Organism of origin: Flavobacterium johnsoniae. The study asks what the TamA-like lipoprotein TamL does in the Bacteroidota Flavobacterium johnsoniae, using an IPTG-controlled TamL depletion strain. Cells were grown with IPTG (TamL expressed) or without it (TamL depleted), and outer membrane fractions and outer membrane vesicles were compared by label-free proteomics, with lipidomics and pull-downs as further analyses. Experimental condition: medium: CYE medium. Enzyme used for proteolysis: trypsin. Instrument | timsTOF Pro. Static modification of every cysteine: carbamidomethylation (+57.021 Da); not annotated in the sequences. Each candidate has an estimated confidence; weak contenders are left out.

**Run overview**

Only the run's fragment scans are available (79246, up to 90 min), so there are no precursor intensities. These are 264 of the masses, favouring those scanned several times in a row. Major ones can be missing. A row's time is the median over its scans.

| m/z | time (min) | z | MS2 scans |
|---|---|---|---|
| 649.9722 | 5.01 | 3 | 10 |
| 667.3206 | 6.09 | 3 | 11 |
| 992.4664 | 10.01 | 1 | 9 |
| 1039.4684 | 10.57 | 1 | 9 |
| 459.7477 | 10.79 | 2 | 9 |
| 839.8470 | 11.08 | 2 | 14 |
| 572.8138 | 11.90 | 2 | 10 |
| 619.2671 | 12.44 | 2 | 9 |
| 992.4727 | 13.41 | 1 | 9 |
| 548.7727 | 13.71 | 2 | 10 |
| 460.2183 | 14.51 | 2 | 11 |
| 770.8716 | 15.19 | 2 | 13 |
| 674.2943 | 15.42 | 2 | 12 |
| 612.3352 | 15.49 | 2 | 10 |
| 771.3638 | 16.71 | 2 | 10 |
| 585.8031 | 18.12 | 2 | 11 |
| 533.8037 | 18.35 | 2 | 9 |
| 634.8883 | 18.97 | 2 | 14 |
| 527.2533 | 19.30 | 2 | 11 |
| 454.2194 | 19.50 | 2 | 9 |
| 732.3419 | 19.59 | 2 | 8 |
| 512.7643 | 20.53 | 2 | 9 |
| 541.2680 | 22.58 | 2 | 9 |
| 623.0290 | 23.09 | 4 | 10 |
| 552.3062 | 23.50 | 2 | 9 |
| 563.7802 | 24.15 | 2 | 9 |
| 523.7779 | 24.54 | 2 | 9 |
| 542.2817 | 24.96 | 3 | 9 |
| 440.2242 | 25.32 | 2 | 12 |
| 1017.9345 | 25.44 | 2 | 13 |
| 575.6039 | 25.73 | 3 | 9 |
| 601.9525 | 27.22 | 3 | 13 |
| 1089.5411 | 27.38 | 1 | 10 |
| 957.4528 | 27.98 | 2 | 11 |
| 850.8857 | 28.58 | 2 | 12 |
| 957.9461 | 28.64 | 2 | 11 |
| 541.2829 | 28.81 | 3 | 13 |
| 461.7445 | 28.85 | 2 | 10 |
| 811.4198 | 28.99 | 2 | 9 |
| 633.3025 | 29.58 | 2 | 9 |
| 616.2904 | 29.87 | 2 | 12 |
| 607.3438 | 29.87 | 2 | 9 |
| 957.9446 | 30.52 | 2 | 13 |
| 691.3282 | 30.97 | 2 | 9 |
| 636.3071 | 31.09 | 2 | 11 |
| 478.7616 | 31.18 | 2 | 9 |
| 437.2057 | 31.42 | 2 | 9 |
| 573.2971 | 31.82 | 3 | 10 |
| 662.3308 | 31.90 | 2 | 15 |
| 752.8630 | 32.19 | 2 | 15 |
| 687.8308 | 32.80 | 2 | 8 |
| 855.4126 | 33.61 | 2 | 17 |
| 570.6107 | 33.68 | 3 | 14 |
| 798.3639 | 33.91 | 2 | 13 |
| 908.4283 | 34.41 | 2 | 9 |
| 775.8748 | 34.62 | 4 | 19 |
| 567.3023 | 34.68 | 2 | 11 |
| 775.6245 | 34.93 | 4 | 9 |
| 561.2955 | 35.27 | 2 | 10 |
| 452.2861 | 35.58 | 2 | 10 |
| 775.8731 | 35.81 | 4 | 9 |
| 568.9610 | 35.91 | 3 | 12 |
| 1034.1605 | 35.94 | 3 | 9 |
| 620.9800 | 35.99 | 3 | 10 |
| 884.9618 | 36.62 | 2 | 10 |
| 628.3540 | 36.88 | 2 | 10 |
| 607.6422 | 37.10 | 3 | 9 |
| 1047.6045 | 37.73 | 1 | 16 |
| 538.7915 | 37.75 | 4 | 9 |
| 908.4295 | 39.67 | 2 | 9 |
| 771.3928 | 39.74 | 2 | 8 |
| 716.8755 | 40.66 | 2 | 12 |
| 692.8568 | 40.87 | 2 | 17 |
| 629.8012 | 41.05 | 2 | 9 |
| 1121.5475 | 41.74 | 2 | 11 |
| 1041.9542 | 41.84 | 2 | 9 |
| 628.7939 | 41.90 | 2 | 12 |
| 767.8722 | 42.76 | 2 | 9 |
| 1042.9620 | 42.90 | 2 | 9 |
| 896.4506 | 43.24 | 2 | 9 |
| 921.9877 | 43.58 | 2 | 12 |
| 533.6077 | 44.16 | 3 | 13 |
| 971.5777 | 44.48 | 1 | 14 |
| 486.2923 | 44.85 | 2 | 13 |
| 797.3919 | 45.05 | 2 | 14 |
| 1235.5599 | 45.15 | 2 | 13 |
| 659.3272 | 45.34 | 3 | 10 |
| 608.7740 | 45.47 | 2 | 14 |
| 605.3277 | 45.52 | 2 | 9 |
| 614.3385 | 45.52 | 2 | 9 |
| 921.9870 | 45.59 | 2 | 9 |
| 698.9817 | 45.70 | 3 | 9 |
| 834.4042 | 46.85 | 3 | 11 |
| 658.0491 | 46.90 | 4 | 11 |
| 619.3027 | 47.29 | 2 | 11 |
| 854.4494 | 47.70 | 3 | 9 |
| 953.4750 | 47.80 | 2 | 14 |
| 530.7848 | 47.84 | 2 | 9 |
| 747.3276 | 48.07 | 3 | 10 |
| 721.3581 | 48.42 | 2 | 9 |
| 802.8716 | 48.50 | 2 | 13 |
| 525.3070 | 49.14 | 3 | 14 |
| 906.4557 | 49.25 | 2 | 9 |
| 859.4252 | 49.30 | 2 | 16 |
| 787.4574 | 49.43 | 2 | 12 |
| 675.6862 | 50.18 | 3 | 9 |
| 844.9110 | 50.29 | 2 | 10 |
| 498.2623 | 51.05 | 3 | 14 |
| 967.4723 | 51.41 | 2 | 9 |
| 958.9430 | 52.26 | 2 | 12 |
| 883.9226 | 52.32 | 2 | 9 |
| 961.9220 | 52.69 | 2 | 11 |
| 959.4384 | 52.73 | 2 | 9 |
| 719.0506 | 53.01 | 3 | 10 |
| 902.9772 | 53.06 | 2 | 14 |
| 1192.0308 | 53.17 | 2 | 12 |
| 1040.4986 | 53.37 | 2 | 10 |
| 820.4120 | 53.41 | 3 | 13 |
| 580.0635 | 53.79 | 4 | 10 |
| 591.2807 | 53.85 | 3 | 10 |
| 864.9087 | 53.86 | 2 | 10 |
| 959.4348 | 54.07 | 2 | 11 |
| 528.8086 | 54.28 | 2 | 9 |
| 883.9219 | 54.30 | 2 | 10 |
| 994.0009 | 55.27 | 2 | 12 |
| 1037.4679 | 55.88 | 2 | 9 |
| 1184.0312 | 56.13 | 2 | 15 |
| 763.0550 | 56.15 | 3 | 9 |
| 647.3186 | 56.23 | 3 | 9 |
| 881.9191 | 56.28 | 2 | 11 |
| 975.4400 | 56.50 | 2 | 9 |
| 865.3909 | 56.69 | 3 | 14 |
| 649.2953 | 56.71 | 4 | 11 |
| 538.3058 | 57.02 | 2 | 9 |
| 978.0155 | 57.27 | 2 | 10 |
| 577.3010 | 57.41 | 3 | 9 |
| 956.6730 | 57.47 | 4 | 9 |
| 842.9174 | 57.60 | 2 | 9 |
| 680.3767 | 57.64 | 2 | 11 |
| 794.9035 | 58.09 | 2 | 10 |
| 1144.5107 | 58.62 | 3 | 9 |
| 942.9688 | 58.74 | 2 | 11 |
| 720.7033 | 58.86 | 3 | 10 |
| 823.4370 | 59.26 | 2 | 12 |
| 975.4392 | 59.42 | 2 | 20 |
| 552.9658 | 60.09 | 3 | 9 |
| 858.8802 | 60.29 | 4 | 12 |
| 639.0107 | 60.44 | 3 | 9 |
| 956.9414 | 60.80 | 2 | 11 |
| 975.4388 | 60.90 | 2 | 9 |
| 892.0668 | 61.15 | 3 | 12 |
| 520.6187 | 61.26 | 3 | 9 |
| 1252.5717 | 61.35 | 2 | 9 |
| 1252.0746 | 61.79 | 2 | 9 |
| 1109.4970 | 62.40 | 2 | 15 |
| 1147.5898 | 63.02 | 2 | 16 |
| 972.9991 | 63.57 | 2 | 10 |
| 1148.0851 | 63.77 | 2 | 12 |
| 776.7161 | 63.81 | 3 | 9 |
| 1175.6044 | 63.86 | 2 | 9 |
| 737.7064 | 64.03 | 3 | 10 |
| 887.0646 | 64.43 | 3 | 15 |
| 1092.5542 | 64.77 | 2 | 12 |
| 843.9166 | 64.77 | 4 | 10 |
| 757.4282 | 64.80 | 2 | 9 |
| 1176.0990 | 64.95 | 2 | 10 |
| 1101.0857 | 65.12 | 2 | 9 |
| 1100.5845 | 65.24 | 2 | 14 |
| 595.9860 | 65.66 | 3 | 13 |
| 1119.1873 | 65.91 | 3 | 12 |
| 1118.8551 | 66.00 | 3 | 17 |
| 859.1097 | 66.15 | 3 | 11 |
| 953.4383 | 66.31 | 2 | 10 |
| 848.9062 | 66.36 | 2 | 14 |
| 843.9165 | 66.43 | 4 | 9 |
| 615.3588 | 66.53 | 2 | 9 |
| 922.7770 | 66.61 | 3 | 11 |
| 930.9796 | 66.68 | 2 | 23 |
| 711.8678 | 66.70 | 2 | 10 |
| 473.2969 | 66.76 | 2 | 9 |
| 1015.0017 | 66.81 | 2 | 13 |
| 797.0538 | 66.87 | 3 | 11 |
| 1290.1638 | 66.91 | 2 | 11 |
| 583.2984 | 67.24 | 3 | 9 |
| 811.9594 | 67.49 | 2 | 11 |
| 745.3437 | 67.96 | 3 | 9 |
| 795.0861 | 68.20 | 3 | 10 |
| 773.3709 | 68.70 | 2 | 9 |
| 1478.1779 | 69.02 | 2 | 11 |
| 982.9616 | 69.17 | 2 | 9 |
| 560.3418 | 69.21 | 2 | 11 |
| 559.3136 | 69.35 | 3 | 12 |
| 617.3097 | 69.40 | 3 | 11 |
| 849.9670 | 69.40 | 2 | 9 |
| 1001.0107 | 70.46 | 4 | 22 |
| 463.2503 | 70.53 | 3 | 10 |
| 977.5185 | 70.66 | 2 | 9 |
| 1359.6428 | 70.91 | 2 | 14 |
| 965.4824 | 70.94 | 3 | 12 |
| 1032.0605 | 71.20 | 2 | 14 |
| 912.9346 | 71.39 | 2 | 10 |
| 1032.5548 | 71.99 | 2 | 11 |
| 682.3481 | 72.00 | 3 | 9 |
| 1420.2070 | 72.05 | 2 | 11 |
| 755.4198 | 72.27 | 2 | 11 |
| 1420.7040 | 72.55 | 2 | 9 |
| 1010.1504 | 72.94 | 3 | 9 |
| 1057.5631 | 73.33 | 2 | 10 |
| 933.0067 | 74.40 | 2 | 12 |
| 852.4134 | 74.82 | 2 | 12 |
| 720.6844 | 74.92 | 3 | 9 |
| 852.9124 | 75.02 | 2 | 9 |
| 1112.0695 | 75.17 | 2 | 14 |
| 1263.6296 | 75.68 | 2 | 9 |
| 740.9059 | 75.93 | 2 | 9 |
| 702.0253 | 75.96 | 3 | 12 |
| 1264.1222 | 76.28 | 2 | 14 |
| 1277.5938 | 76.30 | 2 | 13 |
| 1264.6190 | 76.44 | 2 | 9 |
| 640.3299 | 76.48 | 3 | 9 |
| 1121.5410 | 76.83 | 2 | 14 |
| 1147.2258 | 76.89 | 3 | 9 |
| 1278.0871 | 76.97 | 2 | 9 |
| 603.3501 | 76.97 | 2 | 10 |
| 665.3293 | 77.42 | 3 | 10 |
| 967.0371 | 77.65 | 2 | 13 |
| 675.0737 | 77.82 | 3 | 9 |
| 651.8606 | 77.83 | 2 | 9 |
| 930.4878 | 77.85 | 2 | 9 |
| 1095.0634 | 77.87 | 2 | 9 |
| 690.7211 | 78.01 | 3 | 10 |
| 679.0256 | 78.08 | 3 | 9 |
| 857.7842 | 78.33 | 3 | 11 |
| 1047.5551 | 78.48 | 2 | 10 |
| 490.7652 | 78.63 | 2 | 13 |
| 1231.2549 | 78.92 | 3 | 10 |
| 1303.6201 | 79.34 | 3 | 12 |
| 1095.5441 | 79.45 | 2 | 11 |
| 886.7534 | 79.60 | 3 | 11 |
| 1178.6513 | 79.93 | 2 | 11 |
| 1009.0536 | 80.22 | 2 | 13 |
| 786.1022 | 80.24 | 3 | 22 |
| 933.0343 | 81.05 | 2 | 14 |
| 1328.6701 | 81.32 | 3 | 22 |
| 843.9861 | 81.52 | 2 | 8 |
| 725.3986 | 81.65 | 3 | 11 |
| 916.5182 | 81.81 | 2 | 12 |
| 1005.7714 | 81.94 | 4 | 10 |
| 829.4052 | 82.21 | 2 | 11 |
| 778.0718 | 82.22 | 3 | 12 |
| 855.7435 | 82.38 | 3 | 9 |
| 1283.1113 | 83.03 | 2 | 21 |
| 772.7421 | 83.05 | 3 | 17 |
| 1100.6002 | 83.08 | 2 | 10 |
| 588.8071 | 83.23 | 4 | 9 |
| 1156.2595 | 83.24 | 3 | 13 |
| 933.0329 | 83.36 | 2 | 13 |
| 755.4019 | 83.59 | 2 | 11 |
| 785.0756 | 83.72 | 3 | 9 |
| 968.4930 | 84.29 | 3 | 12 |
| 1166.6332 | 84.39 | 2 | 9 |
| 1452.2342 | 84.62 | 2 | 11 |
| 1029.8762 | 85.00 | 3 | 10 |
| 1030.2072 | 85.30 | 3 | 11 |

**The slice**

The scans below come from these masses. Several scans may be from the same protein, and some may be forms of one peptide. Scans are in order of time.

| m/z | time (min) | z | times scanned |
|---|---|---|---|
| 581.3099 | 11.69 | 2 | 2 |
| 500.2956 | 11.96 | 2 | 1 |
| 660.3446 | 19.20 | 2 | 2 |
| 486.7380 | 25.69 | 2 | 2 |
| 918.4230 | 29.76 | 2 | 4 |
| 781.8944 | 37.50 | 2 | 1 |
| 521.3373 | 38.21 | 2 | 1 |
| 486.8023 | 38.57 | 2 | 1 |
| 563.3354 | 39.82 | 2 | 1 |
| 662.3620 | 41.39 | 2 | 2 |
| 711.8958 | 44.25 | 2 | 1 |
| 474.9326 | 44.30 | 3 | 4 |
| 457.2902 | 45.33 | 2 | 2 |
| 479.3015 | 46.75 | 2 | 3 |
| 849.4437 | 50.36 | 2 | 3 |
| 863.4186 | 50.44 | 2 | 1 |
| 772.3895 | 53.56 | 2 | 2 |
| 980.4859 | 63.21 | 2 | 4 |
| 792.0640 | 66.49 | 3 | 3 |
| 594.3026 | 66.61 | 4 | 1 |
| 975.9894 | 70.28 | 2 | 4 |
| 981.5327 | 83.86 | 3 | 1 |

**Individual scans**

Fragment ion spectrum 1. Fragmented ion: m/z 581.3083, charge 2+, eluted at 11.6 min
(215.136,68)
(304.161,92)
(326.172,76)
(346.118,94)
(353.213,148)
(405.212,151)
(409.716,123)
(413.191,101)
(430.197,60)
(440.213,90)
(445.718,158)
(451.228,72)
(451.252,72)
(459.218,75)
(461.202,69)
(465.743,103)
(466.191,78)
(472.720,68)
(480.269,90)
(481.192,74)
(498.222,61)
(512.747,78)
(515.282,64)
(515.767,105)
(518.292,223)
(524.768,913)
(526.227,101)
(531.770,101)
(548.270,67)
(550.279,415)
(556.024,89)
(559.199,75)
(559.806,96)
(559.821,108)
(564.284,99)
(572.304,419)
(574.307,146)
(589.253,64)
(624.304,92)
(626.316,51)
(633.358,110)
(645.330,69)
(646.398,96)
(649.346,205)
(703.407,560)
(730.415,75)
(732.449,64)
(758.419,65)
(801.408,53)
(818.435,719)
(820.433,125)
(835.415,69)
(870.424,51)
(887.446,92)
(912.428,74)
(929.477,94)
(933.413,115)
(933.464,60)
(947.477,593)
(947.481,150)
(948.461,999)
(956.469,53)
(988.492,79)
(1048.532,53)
Leading candidate: ITEN[Deamidated]GKLTER - confident
Peak identities: {"215.136": "b2", "304.161": "y2", "326.172": "b3-H2O", "405.212": "y3", "409.716": "y7++", "498.222": "b5-H2O", "515.767": "y9-H2O++", "518.292": "y4", "524.768": "y9++", "572.304": "prec-H2O++", "626.316": "b6-H2O", "646.398": "y5", "703.407": "y6", "801.408": "y7-NH3", "818.435": "y7", "929.477": "y8-H2O", "947.481": "y8", "1048.532": "y9"}

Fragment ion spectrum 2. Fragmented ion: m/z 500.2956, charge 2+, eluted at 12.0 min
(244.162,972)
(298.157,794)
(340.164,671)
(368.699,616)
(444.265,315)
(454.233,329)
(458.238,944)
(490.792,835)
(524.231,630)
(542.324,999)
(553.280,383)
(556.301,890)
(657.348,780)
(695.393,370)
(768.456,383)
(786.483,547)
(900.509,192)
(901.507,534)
Leading candidate: VDKNVTVPK - confident
Peak identities: {"244.162": "y2", "556.301": "b5", "657.348": "b6", "768.456": "y7-NH3", "900.509": "y8"}

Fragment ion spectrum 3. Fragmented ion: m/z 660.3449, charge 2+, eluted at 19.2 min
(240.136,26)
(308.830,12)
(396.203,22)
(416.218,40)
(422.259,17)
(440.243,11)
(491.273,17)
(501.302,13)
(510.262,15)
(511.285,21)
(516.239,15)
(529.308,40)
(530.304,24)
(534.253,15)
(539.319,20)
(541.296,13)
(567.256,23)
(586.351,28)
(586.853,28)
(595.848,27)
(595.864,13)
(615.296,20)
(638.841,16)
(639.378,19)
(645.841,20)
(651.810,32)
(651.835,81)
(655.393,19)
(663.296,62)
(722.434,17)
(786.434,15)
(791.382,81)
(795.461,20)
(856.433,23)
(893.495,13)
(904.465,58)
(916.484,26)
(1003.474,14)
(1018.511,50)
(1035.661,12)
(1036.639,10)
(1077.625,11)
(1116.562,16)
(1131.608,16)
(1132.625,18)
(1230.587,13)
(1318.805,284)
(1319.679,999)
Leading candidate: TSLNLKEEETR - confident
Peak identities: {"396.203": "y6++", "416.218": "b4", "501.302": "a5", "511.285": "b5-H2O", "516.239": "y4-H2O", "529.308": "b5", "534.253": "y4", "639.378": "b6-H2O", "651.835": "prec-NH3++", "663.296": "y5", "786.434": "b7", "791.382": "y6", "904.465": "y7", "1018.511": "y8", "1131.608": "y9", "1319.679": "prec"}

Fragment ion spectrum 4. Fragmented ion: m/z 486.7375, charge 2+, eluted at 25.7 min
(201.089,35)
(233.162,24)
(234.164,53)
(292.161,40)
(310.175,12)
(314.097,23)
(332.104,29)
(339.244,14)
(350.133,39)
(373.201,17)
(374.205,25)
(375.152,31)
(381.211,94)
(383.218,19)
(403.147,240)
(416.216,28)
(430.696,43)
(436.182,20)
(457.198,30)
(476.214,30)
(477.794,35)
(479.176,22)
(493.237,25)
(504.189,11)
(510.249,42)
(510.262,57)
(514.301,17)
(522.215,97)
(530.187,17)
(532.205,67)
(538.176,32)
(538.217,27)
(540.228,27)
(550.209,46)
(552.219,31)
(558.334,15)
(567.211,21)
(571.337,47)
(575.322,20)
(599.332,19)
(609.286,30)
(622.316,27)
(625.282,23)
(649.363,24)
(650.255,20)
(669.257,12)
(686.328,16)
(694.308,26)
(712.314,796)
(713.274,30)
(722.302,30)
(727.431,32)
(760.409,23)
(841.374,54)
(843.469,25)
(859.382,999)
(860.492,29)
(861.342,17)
Leading candidate: IFSDEAYK - confident
Peak identities: {"201.089": "internal-EA", "233.162": "a2", "310.175": "y2", "350.133": "internal-FSD", "381.211": "y3", "403.147": "internal-SDEA", "479.176": "internal-FSDE", "625.282": "y5", "694.308": "y6-H2O", "712.314": "y6", "841.374": "y7-H2O", "859.382": "y7"}

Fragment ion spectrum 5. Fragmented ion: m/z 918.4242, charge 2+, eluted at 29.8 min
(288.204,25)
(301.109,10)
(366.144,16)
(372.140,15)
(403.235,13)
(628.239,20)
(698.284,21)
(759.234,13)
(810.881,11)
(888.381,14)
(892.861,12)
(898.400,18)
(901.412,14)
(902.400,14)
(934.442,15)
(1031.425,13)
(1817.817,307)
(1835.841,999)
Leading candidate: QSYHEASVEVESSDIR - probable
Peak identities: {"288.204": "y2", "403.235": "y3", "628.239": "b5-NH3", "698.284": "b6-H2O", "810.881": "y14++", "902.400": "b8", "934.442": "y8", "1031.425": "b9", "1835.841": "prec"}

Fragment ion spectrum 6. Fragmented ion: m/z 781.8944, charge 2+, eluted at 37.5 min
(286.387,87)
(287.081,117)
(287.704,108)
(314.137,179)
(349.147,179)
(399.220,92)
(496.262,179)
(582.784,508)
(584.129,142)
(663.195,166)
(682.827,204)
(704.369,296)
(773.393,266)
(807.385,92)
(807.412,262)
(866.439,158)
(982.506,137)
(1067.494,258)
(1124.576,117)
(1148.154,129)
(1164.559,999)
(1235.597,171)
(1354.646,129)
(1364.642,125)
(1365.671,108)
Leading candidate: VVEAPSNYSQAELR - probable
Peak identities: {"399.220": "b4", "582.784": "y10++", "682.827": "y12++", "773.393": "prec-NH3++", "866.439": "y7", "1067.494": "y9", "1164.559": "y10", "1235.597": "y11", "1364.642": "y12"}

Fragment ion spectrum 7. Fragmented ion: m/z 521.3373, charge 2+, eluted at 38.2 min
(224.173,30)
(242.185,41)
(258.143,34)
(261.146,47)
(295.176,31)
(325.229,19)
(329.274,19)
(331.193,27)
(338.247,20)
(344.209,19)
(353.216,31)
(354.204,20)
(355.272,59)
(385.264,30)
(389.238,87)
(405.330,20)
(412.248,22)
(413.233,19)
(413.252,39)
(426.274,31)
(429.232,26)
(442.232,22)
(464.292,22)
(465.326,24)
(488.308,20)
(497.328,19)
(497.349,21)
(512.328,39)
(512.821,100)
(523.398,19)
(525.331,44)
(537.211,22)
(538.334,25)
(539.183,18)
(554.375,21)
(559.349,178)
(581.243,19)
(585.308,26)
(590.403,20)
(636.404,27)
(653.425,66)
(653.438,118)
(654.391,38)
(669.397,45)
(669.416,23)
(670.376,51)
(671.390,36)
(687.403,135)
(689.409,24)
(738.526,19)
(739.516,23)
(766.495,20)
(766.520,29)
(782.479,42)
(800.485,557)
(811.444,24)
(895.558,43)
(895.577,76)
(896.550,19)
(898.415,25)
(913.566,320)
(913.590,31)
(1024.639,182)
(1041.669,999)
Leading candidate: KLLQAVLEK - confident
Peak identities: {"224.173": "b2-H2O", "242.185": "b2", "258.143": "y2-H2O", "338.247": "b3-NH3", "344.209": "y6++", "355.272": "b3", "389.238": "y3", "426.274": "internal-LLQA", "465.326": "b4-H2O", "488.308": "y4", "512.328": "prec-H2O++", "512.821": "prec-NH3++", "554.375": "b5", "559.349": "y5", "636.404": "b6-NH3", "653.438": "b6", "669.397": "y6-H2O", "670.376": "y6-NH3", "687.403": "y6", "738.526": "a7", "766.520": "b7", "782.479": "y7-H2O", "800.485": "y7", "895.558": "b8", "896.550": "y8-NH3", "913.566": "y8", "1041.669": "prec"}

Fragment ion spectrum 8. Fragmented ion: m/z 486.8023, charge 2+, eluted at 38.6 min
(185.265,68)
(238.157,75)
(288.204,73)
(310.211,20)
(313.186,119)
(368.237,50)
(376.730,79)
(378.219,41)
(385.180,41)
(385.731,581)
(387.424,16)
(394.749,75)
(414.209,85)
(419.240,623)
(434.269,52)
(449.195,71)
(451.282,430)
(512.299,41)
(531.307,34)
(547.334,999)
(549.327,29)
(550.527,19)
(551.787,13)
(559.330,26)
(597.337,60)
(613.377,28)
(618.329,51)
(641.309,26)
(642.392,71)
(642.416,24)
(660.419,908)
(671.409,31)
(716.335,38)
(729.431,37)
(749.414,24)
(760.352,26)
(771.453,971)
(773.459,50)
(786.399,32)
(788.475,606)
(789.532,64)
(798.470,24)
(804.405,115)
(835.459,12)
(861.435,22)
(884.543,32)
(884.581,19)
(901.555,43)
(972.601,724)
Leading candidate: ALQIKPFR - confident
Peak identities: {"313.186": "b3", "394.749": "y6++", "419.240": "y3", "451.282": "y7++", "547.334": "y4", "660.419": "y5", "771.453": "y6-NH3", "788.475": "y6", "884.543": "y7-NH3", "901.555": "y7", "972.601": "prec"}

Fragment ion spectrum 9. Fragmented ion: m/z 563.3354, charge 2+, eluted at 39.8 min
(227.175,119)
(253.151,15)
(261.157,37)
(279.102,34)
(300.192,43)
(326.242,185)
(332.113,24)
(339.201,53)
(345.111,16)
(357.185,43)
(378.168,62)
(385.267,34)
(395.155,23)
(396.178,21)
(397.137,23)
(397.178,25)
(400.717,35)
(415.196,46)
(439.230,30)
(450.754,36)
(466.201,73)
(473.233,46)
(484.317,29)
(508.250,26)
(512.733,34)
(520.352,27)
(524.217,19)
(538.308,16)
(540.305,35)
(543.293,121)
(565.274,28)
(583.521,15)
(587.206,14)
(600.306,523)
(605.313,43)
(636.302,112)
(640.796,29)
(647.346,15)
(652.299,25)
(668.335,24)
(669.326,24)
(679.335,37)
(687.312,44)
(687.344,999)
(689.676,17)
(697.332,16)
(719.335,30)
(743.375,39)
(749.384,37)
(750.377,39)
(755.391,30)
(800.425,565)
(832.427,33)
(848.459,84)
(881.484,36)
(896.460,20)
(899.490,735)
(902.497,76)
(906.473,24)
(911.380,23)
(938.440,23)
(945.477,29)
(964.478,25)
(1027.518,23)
Leading candidate: IIVISGPNAGGK - confident
Peak identities: {"227.175": "b2", "261.157": "y3", "300.192": "internal-VIS", "326.242": "b3", "400.717": "y9++", "543.293": "y6", "600.306": "y7", "669.326": "y8-H2O", "687.344": "y8", "800.425": "y9", "881.484": "y10-H2O", "899.490": "y10"}
Likely co-fragmented peptide: YDVLYNPDK, charge 2, m/z 563.77; its peaks: b3 378.168, y4 473.233, y5 636.302, y6 749.384

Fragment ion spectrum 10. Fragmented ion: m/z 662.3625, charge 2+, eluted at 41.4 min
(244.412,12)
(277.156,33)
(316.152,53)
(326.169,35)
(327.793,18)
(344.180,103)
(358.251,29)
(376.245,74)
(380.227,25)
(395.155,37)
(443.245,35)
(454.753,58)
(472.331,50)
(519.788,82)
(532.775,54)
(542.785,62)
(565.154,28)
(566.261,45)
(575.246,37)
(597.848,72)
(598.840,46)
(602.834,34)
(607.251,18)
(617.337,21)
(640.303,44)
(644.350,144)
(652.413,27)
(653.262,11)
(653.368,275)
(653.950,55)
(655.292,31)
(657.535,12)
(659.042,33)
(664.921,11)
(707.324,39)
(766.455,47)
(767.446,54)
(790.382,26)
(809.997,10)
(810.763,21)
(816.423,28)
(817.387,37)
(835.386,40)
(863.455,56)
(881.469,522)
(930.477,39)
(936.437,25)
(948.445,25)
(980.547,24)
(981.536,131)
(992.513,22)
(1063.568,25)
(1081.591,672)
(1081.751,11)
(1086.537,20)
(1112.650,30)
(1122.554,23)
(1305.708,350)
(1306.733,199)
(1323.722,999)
Leading candidate: EITVDNYLTKK - confident
Peak identities: {"277.156": "internal-YL", "316.152": "internal-TVD", "326.169": "b3-H2O", "344.180": "b3", "358.251": "y3-H2O", "443.245": "b4", "532.775": "y9-NH3++", "597.848": "y10++", "652.413": "y5", "653.368": "prec-H2O++", "655.292": "b6-NH3", "766.455": "y6", "817.387": "b7-H2O", "835.386": "b7", "863.455": "y7-H2O", "881.469": "y7", "980.547": "y8", "1063.568": "y9-H2O", "1081.591": "y9", "1323.722": "prec"}

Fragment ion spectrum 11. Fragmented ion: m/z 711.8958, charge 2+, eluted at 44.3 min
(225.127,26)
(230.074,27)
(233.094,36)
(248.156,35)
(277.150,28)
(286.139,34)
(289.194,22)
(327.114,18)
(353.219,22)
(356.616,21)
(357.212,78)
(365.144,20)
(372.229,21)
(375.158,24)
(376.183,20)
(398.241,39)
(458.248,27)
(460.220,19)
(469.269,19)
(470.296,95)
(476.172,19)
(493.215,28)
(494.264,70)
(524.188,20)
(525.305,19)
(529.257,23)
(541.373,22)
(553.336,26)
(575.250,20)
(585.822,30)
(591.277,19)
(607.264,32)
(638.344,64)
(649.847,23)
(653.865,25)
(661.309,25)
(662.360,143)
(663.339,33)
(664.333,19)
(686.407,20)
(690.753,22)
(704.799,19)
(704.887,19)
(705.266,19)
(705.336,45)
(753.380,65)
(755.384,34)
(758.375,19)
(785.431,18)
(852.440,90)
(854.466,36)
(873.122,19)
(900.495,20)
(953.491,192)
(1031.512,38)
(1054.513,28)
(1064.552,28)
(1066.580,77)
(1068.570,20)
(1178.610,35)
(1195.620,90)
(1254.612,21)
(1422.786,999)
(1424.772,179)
Leading candidate: VKEITVDNYLTK - confident
Peak identities: {"248.156": "y2", "357.212": "b3", "470.296": "b4", "553.336": "b5-H2O", "638.344": "y5", "662.360": "y11++", "753.380": "y6", "785.431": "b7", "852.440": "y7", "953.491": "y8", "1066.580": "y9", "1178.610": "y10-NH3", "1195.620": "y10", "1422.786": "prec"}

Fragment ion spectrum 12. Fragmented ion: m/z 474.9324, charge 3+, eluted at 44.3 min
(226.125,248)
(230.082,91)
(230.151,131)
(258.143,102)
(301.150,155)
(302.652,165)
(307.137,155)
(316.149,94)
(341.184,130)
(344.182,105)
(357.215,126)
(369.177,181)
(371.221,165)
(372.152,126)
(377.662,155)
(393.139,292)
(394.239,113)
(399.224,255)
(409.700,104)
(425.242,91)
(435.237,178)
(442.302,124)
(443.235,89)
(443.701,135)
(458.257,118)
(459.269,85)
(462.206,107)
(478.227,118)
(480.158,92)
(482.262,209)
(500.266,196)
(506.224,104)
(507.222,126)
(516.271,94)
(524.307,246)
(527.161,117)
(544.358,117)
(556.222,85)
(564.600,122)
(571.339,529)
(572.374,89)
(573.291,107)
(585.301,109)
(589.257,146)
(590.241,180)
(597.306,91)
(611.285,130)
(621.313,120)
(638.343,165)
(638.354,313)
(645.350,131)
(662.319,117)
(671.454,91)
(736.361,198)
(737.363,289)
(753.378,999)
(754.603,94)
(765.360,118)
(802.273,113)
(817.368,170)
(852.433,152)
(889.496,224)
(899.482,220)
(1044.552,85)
The same neutral mass as scan 11, at another charge and at about the same time. Shared peaks include that scan's b3, y5, y6 and y7.
Leading candidate: VKEITVDNYLTK - probable
Peak identities: {"230.151": "y2-H2O", "316.149": "internal-TVD", "344.182": "internal-EIT", "357.215": "b3", "393.139": "internal-DNY", "506.224": "internal-DNYL", "524.307": "y4", "571.339": "b5", "621.313": "y5-NH3", "638.354": "y5", "736.361": "y6-NH3", "753.378": "y6", "852.433": "y7", "899.482": "b8", "1044.552": "b9-H2O"}

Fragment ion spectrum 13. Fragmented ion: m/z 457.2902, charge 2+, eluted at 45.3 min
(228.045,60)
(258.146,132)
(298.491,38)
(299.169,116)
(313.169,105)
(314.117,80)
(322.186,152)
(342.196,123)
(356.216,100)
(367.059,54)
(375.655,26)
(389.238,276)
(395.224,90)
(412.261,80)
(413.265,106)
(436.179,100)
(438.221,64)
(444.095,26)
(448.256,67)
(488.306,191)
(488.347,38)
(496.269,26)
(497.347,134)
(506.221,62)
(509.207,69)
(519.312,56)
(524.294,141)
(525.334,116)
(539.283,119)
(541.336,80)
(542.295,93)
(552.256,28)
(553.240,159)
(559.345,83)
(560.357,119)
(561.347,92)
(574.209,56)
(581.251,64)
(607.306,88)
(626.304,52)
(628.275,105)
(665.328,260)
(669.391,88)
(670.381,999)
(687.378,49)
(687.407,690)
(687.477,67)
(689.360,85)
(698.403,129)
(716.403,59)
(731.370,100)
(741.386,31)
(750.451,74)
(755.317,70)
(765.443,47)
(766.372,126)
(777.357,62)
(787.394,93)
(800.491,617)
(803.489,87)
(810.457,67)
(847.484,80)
Against scan 7, this peptide measures about 128.09 Da lighter. The peaks in common include that scan's y3, y4, y5, y6 and y7. Moved by the same mass: scan 7's b6 to 525.334 (b5 here).
Leading candidate: LLQAVLEK - confident
Peak identities: {"258.146": "y2-H2O", "299.169": "internal-QAV", "389.238": "y3", "488.306": "y4", "497.347": "a5", "525.334": "b5", "541.336": "y5-H2O", "559.345": "y5", "669.391": "y6-H2O", "670.381": "y6-NH3", "687.407": "y6", "750.451": "b7-NH3", "800.491": "y7"}

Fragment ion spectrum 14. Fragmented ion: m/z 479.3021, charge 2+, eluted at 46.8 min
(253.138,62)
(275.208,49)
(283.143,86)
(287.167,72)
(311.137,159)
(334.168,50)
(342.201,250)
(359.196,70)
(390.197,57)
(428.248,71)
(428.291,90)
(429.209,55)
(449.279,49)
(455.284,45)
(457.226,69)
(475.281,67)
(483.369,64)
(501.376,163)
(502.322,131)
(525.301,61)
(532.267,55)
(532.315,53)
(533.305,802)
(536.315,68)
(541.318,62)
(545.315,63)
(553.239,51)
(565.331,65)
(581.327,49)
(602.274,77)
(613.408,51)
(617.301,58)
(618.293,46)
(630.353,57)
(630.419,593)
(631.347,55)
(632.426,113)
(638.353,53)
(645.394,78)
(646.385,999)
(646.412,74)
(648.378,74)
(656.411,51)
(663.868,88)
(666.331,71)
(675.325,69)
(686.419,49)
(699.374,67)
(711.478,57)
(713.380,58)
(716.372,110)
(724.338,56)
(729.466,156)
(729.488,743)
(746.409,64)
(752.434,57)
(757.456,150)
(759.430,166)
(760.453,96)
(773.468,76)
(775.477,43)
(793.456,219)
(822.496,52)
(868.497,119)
Leading candidate: DLVEIIKK - probable
Peak identities: {"275.208": "y2", "342.201": "internal-LVE", "455.284": "internal-LVEI", "457.226": "b4", "483.369": "y4-H2O", "501.376": "y4", "630.419": "y5", "711.478": "y6-H2O", "729.488": "y6"}

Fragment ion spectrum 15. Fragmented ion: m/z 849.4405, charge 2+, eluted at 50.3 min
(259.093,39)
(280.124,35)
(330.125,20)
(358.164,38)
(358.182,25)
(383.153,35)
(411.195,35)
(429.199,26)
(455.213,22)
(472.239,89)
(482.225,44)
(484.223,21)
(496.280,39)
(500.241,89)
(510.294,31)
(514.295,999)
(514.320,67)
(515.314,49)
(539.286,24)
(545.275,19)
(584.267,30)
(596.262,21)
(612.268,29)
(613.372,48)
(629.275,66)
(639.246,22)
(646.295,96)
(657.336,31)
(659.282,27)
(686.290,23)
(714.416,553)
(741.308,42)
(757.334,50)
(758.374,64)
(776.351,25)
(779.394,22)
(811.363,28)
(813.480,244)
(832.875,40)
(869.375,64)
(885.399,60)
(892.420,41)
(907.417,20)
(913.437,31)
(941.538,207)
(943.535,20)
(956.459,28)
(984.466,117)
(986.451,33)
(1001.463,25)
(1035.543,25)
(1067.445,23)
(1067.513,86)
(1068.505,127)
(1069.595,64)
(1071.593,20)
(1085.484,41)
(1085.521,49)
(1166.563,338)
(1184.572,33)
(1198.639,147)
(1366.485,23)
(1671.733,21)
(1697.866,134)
Leading candidate: AAEEVEQQVTVPIER - confident
Peak identities: {"259.093": "internal-EE", "383.153": "b4-H2O", "429.199": "internal-AEEV", "472.239": "a5", "482.225": "b5-H2O", "496.280": "y4-H2O", "500.241": "b5", "514.295": "y4", "613.372": "y5", "629.275": "b6", "714.416": "y6", "757.334": "b7", "813.480": "y7", "885.399": "b8", "941.538": "y8", "956.459": "a9", "984.466": "b9", "1067.513": "b10-H2O", "1069.595": "y9", "1085.521": "b10", "1166.563": "b11-H2O", "1184.572": "b11", "1198.639": "y10", "1697.866": "prec"}

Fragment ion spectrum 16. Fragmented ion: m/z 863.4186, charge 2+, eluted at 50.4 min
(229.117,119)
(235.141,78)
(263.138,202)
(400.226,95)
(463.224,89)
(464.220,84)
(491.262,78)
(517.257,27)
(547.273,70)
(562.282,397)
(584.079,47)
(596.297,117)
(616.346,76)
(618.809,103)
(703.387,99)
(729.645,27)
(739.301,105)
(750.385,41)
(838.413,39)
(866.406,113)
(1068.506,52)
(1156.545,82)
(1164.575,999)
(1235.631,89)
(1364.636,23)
Against scan 6, the neutral mass is about 163.05 Da heavier. Recurring here: scan 6's y10 and y12. Shifted by that mass: that scan's b4 to 562.282 (b5 here).
Leading candidate: YVVEAPSNYSQAELR - probable
Peak identities: {"229.117": "internal-VE", "235.141": "a2", "263.138": "b2", "400.226": "y3-NH3", "562.282": "b5", "616.346": "y5", "703.387": "y6", "1164.575": "y10", "1364.636": "y12"}

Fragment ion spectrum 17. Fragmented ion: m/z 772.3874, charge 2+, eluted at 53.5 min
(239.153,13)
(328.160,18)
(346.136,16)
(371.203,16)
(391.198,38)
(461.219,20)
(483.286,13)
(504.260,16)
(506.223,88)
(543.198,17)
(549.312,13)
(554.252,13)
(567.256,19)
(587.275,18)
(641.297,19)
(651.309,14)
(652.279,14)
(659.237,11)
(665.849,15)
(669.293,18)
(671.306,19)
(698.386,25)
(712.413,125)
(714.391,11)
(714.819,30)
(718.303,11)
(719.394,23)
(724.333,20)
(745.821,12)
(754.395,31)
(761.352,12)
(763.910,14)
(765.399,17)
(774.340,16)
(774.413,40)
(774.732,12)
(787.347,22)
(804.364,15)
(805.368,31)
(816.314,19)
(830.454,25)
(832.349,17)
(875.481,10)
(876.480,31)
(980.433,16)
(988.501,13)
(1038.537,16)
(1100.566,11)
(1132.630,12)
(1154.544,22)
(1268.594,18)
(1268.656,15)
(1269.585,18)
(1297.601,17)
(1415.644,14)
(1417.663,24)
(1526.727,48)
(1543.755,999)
Leading candidate: KFDDYYPNLNVR - probable
Peak identities: {"371.203": "y3-NH3", "391.198": "b3", "506.223": "b4", "641.297": "a5", "669.293": "b5", "712.413": "y6", "832.349": "b6", "875.481": "y7", "1038.537": "y8", "1268.594": "y10", "1415.644": "y11", "1543.755": "prec"}

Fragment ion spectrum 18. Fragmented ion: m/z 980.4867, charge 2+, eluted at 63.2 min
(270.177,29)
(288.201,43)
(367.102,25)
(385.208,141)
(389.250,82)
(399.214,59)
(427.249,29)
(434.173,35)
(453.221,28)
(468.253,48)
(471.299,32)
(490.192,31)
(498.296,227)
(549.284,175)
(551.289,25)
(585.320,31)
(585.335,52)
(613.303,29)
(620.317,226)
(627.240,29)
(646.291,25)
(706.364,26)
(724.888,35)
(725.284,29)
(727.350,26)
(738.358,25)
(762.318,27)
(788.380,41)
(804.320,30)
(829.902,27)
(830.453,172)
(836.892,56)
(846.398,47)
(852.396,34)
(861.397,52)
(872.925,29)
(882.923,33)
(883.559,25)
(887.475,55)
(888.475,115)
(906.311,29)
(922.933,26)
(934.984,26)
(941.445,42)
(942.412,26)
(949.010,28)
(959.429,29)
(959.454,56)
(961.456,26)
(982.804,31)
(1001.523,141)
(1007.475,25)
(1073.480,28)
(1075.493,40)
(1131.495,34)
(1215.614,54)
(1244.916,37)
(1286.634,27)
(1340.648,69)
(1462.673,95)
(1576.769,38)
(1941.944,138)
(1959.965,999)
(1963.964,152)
Leading candidate: VVADISCDVNGPIACTIR - confident
Peak identities: {"270.177": "b3", "288.201": "y2", "385.208": "b4", "389.250": "y3", "498.296": "b5", "549.284": "y4", "585.320": "b6", "620.317": "y5", "727.350": "b7-H2O", "788.380": "y14++", "830.453": "y7", "836.892": "y15-H2O++", "887.475": "y8", "941.445": "b9-H2O", "959.454": "b9", "1001.523": "y9", "1073.480": "b10", "1215.614": "y11", "1340.648": "b13", "1462.673": "y13", "1959.965": "prec"}

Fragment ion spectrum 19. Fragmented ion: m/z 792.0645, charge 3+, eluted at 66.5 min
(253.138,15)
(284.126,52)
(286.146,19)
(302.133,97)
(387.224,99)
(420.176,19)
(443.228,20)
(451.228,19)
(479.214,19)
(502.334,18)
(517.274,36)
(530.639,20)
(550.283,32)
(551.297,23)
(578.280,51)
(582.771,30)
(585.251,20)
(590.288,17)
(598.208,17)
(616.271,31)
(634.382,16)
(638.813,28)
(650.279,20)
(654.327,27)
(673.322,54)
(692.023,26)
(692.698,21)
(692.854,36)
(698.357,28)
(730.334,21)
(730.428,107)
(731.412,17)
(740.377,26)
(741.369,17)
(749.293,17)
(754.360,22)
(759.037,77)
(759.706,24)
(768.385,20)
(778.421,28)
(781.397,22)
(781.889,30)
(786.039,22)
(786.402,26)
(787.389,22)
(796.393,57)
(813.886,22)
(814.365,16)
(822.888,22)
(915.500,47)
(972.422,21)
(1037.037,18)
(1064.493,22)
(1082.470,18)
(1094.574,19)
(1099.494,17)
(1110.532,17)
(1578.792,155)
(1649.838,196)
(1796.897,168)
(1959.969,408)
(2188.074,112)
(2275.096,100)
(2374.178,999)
Leading candidate: VSDIYFAGHFHANNAPMILTR - confident
Peak identities: {"284.126": "b3-H2O", "302.133": "b3", "479.214": "internal-SDIY", "502.334": "y4", "550.283": "a5", "578.280": "b5", "673.322": "b12++", "692.854": "y12++", "730.334": "b13++", "730.428": "y6", "759.037": "y20+++", "781.397": "y14-NH3++", "786.402": "prec-NH3+++", "796.393": "b7", "813.886": "b15-H2O++", "814.365": "b15-NH3++", "822.888": "b15++", "915.500": "y8", "1037.037": "y18++", "1578.792": "y14", "1649.838": "y15", "1796.897": "y16", "1959.969": "y17", "2188.074": "y19", "2275.096": "y20", "2374.178": "prec"}

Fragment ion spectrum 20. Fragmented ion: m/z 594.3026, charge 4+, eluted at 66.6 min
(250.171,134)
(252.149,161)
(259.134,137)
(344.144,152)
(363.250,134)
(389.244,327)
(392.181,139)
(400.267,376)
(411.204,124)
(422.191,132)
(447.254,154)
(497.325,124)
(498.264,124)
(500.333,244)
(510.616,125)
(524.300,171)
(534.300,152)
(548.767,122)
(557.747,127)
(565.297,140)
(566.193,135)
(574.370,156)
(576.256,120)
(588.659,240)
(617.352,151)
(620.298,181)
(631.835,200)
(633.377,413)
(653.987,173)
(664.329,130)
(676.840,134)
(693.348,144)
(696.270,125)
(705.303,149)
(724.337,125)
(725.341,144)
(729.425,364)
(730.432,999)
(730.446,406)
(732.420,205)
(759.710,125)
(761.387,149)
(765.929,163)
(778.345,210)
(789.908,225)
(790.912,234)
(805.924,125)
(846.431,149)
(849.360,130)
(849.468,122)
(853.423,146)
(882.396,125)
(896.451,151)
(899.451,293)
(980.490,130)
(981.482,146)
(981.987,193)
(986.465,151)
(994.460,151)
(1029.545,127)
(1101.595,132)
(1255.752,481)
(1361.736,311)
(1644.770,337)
Leading candidate: VSDIYFAGHFHANNAPMILTR - probable
Peak identities: {"389.244": "y3", "392.181": "internal-DIY", "633.377": "y5", "653.987": "y17+++", "725.341": "b6", "730.432": "y6", "761.387": "y13++", "778.345": "b14-H2O++", "789.908": "y14++", "853.423": "b8", "980.490": "y17++", "1029.545": "y9", "1644.770": "b15"}

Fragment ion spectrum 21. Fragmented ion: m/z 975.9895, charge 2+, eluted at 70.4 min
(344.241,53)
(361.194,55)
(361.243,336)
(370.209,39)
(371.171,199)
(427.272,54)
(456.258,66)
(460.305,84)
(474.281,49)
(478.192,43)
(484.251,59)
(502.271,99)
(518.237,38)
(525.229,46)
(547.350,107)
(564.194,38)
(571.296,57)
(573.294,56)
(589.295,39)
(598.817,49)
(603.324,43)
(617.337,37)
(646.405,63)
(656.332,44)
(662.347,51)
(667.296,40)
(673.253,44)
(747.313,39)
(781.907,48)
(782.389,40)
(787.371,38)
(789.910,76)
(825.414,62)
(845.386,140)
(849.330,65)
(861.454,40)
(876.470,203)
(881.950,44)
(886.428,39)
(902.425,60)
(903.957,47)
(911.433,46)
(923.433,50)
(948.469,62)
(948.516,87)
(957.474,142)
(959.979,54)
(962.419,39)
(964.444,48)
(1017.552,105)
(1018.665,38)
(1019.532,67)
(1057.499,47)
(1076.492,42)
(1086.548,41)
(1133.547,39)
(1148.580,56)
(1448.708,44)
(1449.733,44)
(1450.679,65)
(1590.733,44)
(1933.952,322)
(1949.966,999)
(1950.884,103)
Leading candidate: unidentified

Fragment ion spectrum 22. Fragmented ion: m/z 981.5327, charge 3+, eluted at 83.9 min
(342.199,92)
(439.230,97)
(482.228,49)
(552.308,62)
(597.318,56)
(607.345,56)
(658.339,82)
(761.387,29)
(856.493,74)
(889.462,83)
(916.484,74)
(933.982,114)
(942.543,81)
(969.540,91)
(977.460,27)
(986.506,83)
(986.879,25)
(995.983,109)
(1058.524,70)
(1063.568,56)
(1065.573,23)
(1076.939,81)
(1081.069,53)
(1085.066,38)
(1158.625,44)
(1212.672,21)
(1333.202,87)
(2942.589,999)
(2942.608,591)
Leading candidate: DIITAIDAIVDKYGEIKDNASPALAGIR - possible
Peak identities: {"342.199": "b3", "969.540": "y10", "1065.573": "y20++"}

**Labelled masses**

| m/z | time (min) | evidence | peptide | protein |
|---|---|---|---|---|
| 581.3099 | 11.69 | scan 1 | ITEN[Deamidated]GKLTER | Saccharopine dehydrogenase [NAD(+), L-lysine-forming] (A5FAH7) |
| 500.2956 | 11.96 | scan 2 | VDKNVTVPK | Cobalt-zinc-cadmium resistance protein CzcA (A0A1M5UNZ8) |
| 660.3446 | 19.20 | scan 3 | TSLNLKEEETR | DNA mismatch repair protein MutS domain protein (A5FFT2) |
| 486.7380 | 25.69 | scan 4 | IFSDEAYK | Saccharopine dehydrogenase [NAD(+), L-lysine-forming] (A5FAH7) |
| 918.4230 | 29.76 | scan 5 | QSYHEASVEVESSDIR | Saccharopine dehydrogenase [NAD(+), L-lysine-forming] (A5FAH7) |
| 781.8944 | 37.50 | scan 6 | VVEAPSNYSQAELR | Cobalt-zinc-cadmium resistance protein CzcA (A0A1M5UNZ8) |
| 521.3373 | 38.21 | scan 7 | KLLQAVLEK | Saccharopine dehydrogenase [NAD(+), L-lysine-forming] (A5FAH7) |
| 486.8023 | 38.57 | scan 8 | ALQIKPFR | DNA mismatch repair protein MutS domain protein (A5FFT2) |
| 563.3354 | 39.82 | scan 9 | IIVISGPNAGGK | DNA mismatch repair protein MutS domain protein (A5FFT2) |
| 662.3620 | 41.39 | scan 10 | EITVDNYLTKK | Saccharopine dehydrogenase [NAD(+), L-lysine-forming] (A5FAH7) |
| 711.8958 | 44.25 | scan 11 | VKEITVDNYLTK | Saccharopine dehydrogenase [NAD(+), L-lysine-forming] (A5FAH7) |
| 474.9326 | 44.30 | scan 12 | VKEITVDNYLTK | Saccharopine dehydrogenase [NAD(+), L-lysine-forming] (A5FAH7) |
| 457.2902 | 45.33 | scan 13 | LLQAVLEK | Saccharopine dehydrogenase [NAD(+), L-lysine-forming] (A5FAH7) |
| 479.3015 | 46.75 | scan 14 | DLVEIIKK | Cobalt-zinc-cadmium resistance protein CzcA (A0A1M5UNZ8) |
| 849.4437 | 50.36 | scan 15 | AAEEVEQQVTVPIER | Cobalt-zinc-cadmium resistance protein CzcA (A0A1M5UNZ8) |
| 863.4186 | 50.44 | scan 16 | YVVEAPSNYSQAELR | Cobalt-zinc-cadmium resistance protein CzcA (A0A1M5UNZ8) |
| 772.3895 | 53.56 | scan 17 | KFDDYYPNLNVR | DNA mismatch repair protein MutS domain protein (A5FFT2) |
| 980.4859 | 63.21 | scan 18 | VVADISCDVNGPIACTIR | Saccharopine dehydrogenase [NAD(+), L-lysine-forming] (A5FAH7) |
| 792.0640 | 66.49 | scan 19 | VSDIYFAGHFHANNAPMILTR | Saccharopine dehydrogenase [NAD(+), L-lysine-forming] (A5FAH7) |
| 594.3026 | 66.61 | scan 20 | VSDIYFAGHFHANNAPMILTR | Saccharopine dehydrogenase [NAD(+), L-lysine-forming] (A5FAH7) |
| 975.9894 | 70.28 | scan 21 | no label | - |
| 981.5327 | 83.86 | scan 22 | DIITAIDAIVDKYGEIKDNASPALAGIR (uncertain) | DNA mismatch repair protein MutS domain protein (A5FFT2), if the peptide is right |

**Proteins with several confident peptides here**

- Scans 1, 4, 5, 7, 10, 11, 12, 13, 18, 19 and 20: 9 peptides of Saccharopine dehydrogenase [NAD(+), L-lysine-forming] (Fjoh_4787, A5FAH7). These scans cover residues 29-52, 100-108, 201-213, 258-278, 290-307 and 380-389 of its 400 residues.
- Scans 2, 6, 14, 15 and 16: 5 peptides of Cobalt-zinc-cadmium resistance protein CzcA (SAMN05444388_11475, A0A1M5UNZ8). These scans cover residues 57-71, 140-154, 646-653 and 848-856 of its 1036 residues.
- Scans 3, 8, 9 and 17: 4 peptides of DNA mismatch repair protein MutS domain protein (Fjoh_2913, A5FFT2). These scans cover residues 34-41, 112-123, 337-348 and 543-553 of its 721 residues. Scan 22 may belong here too.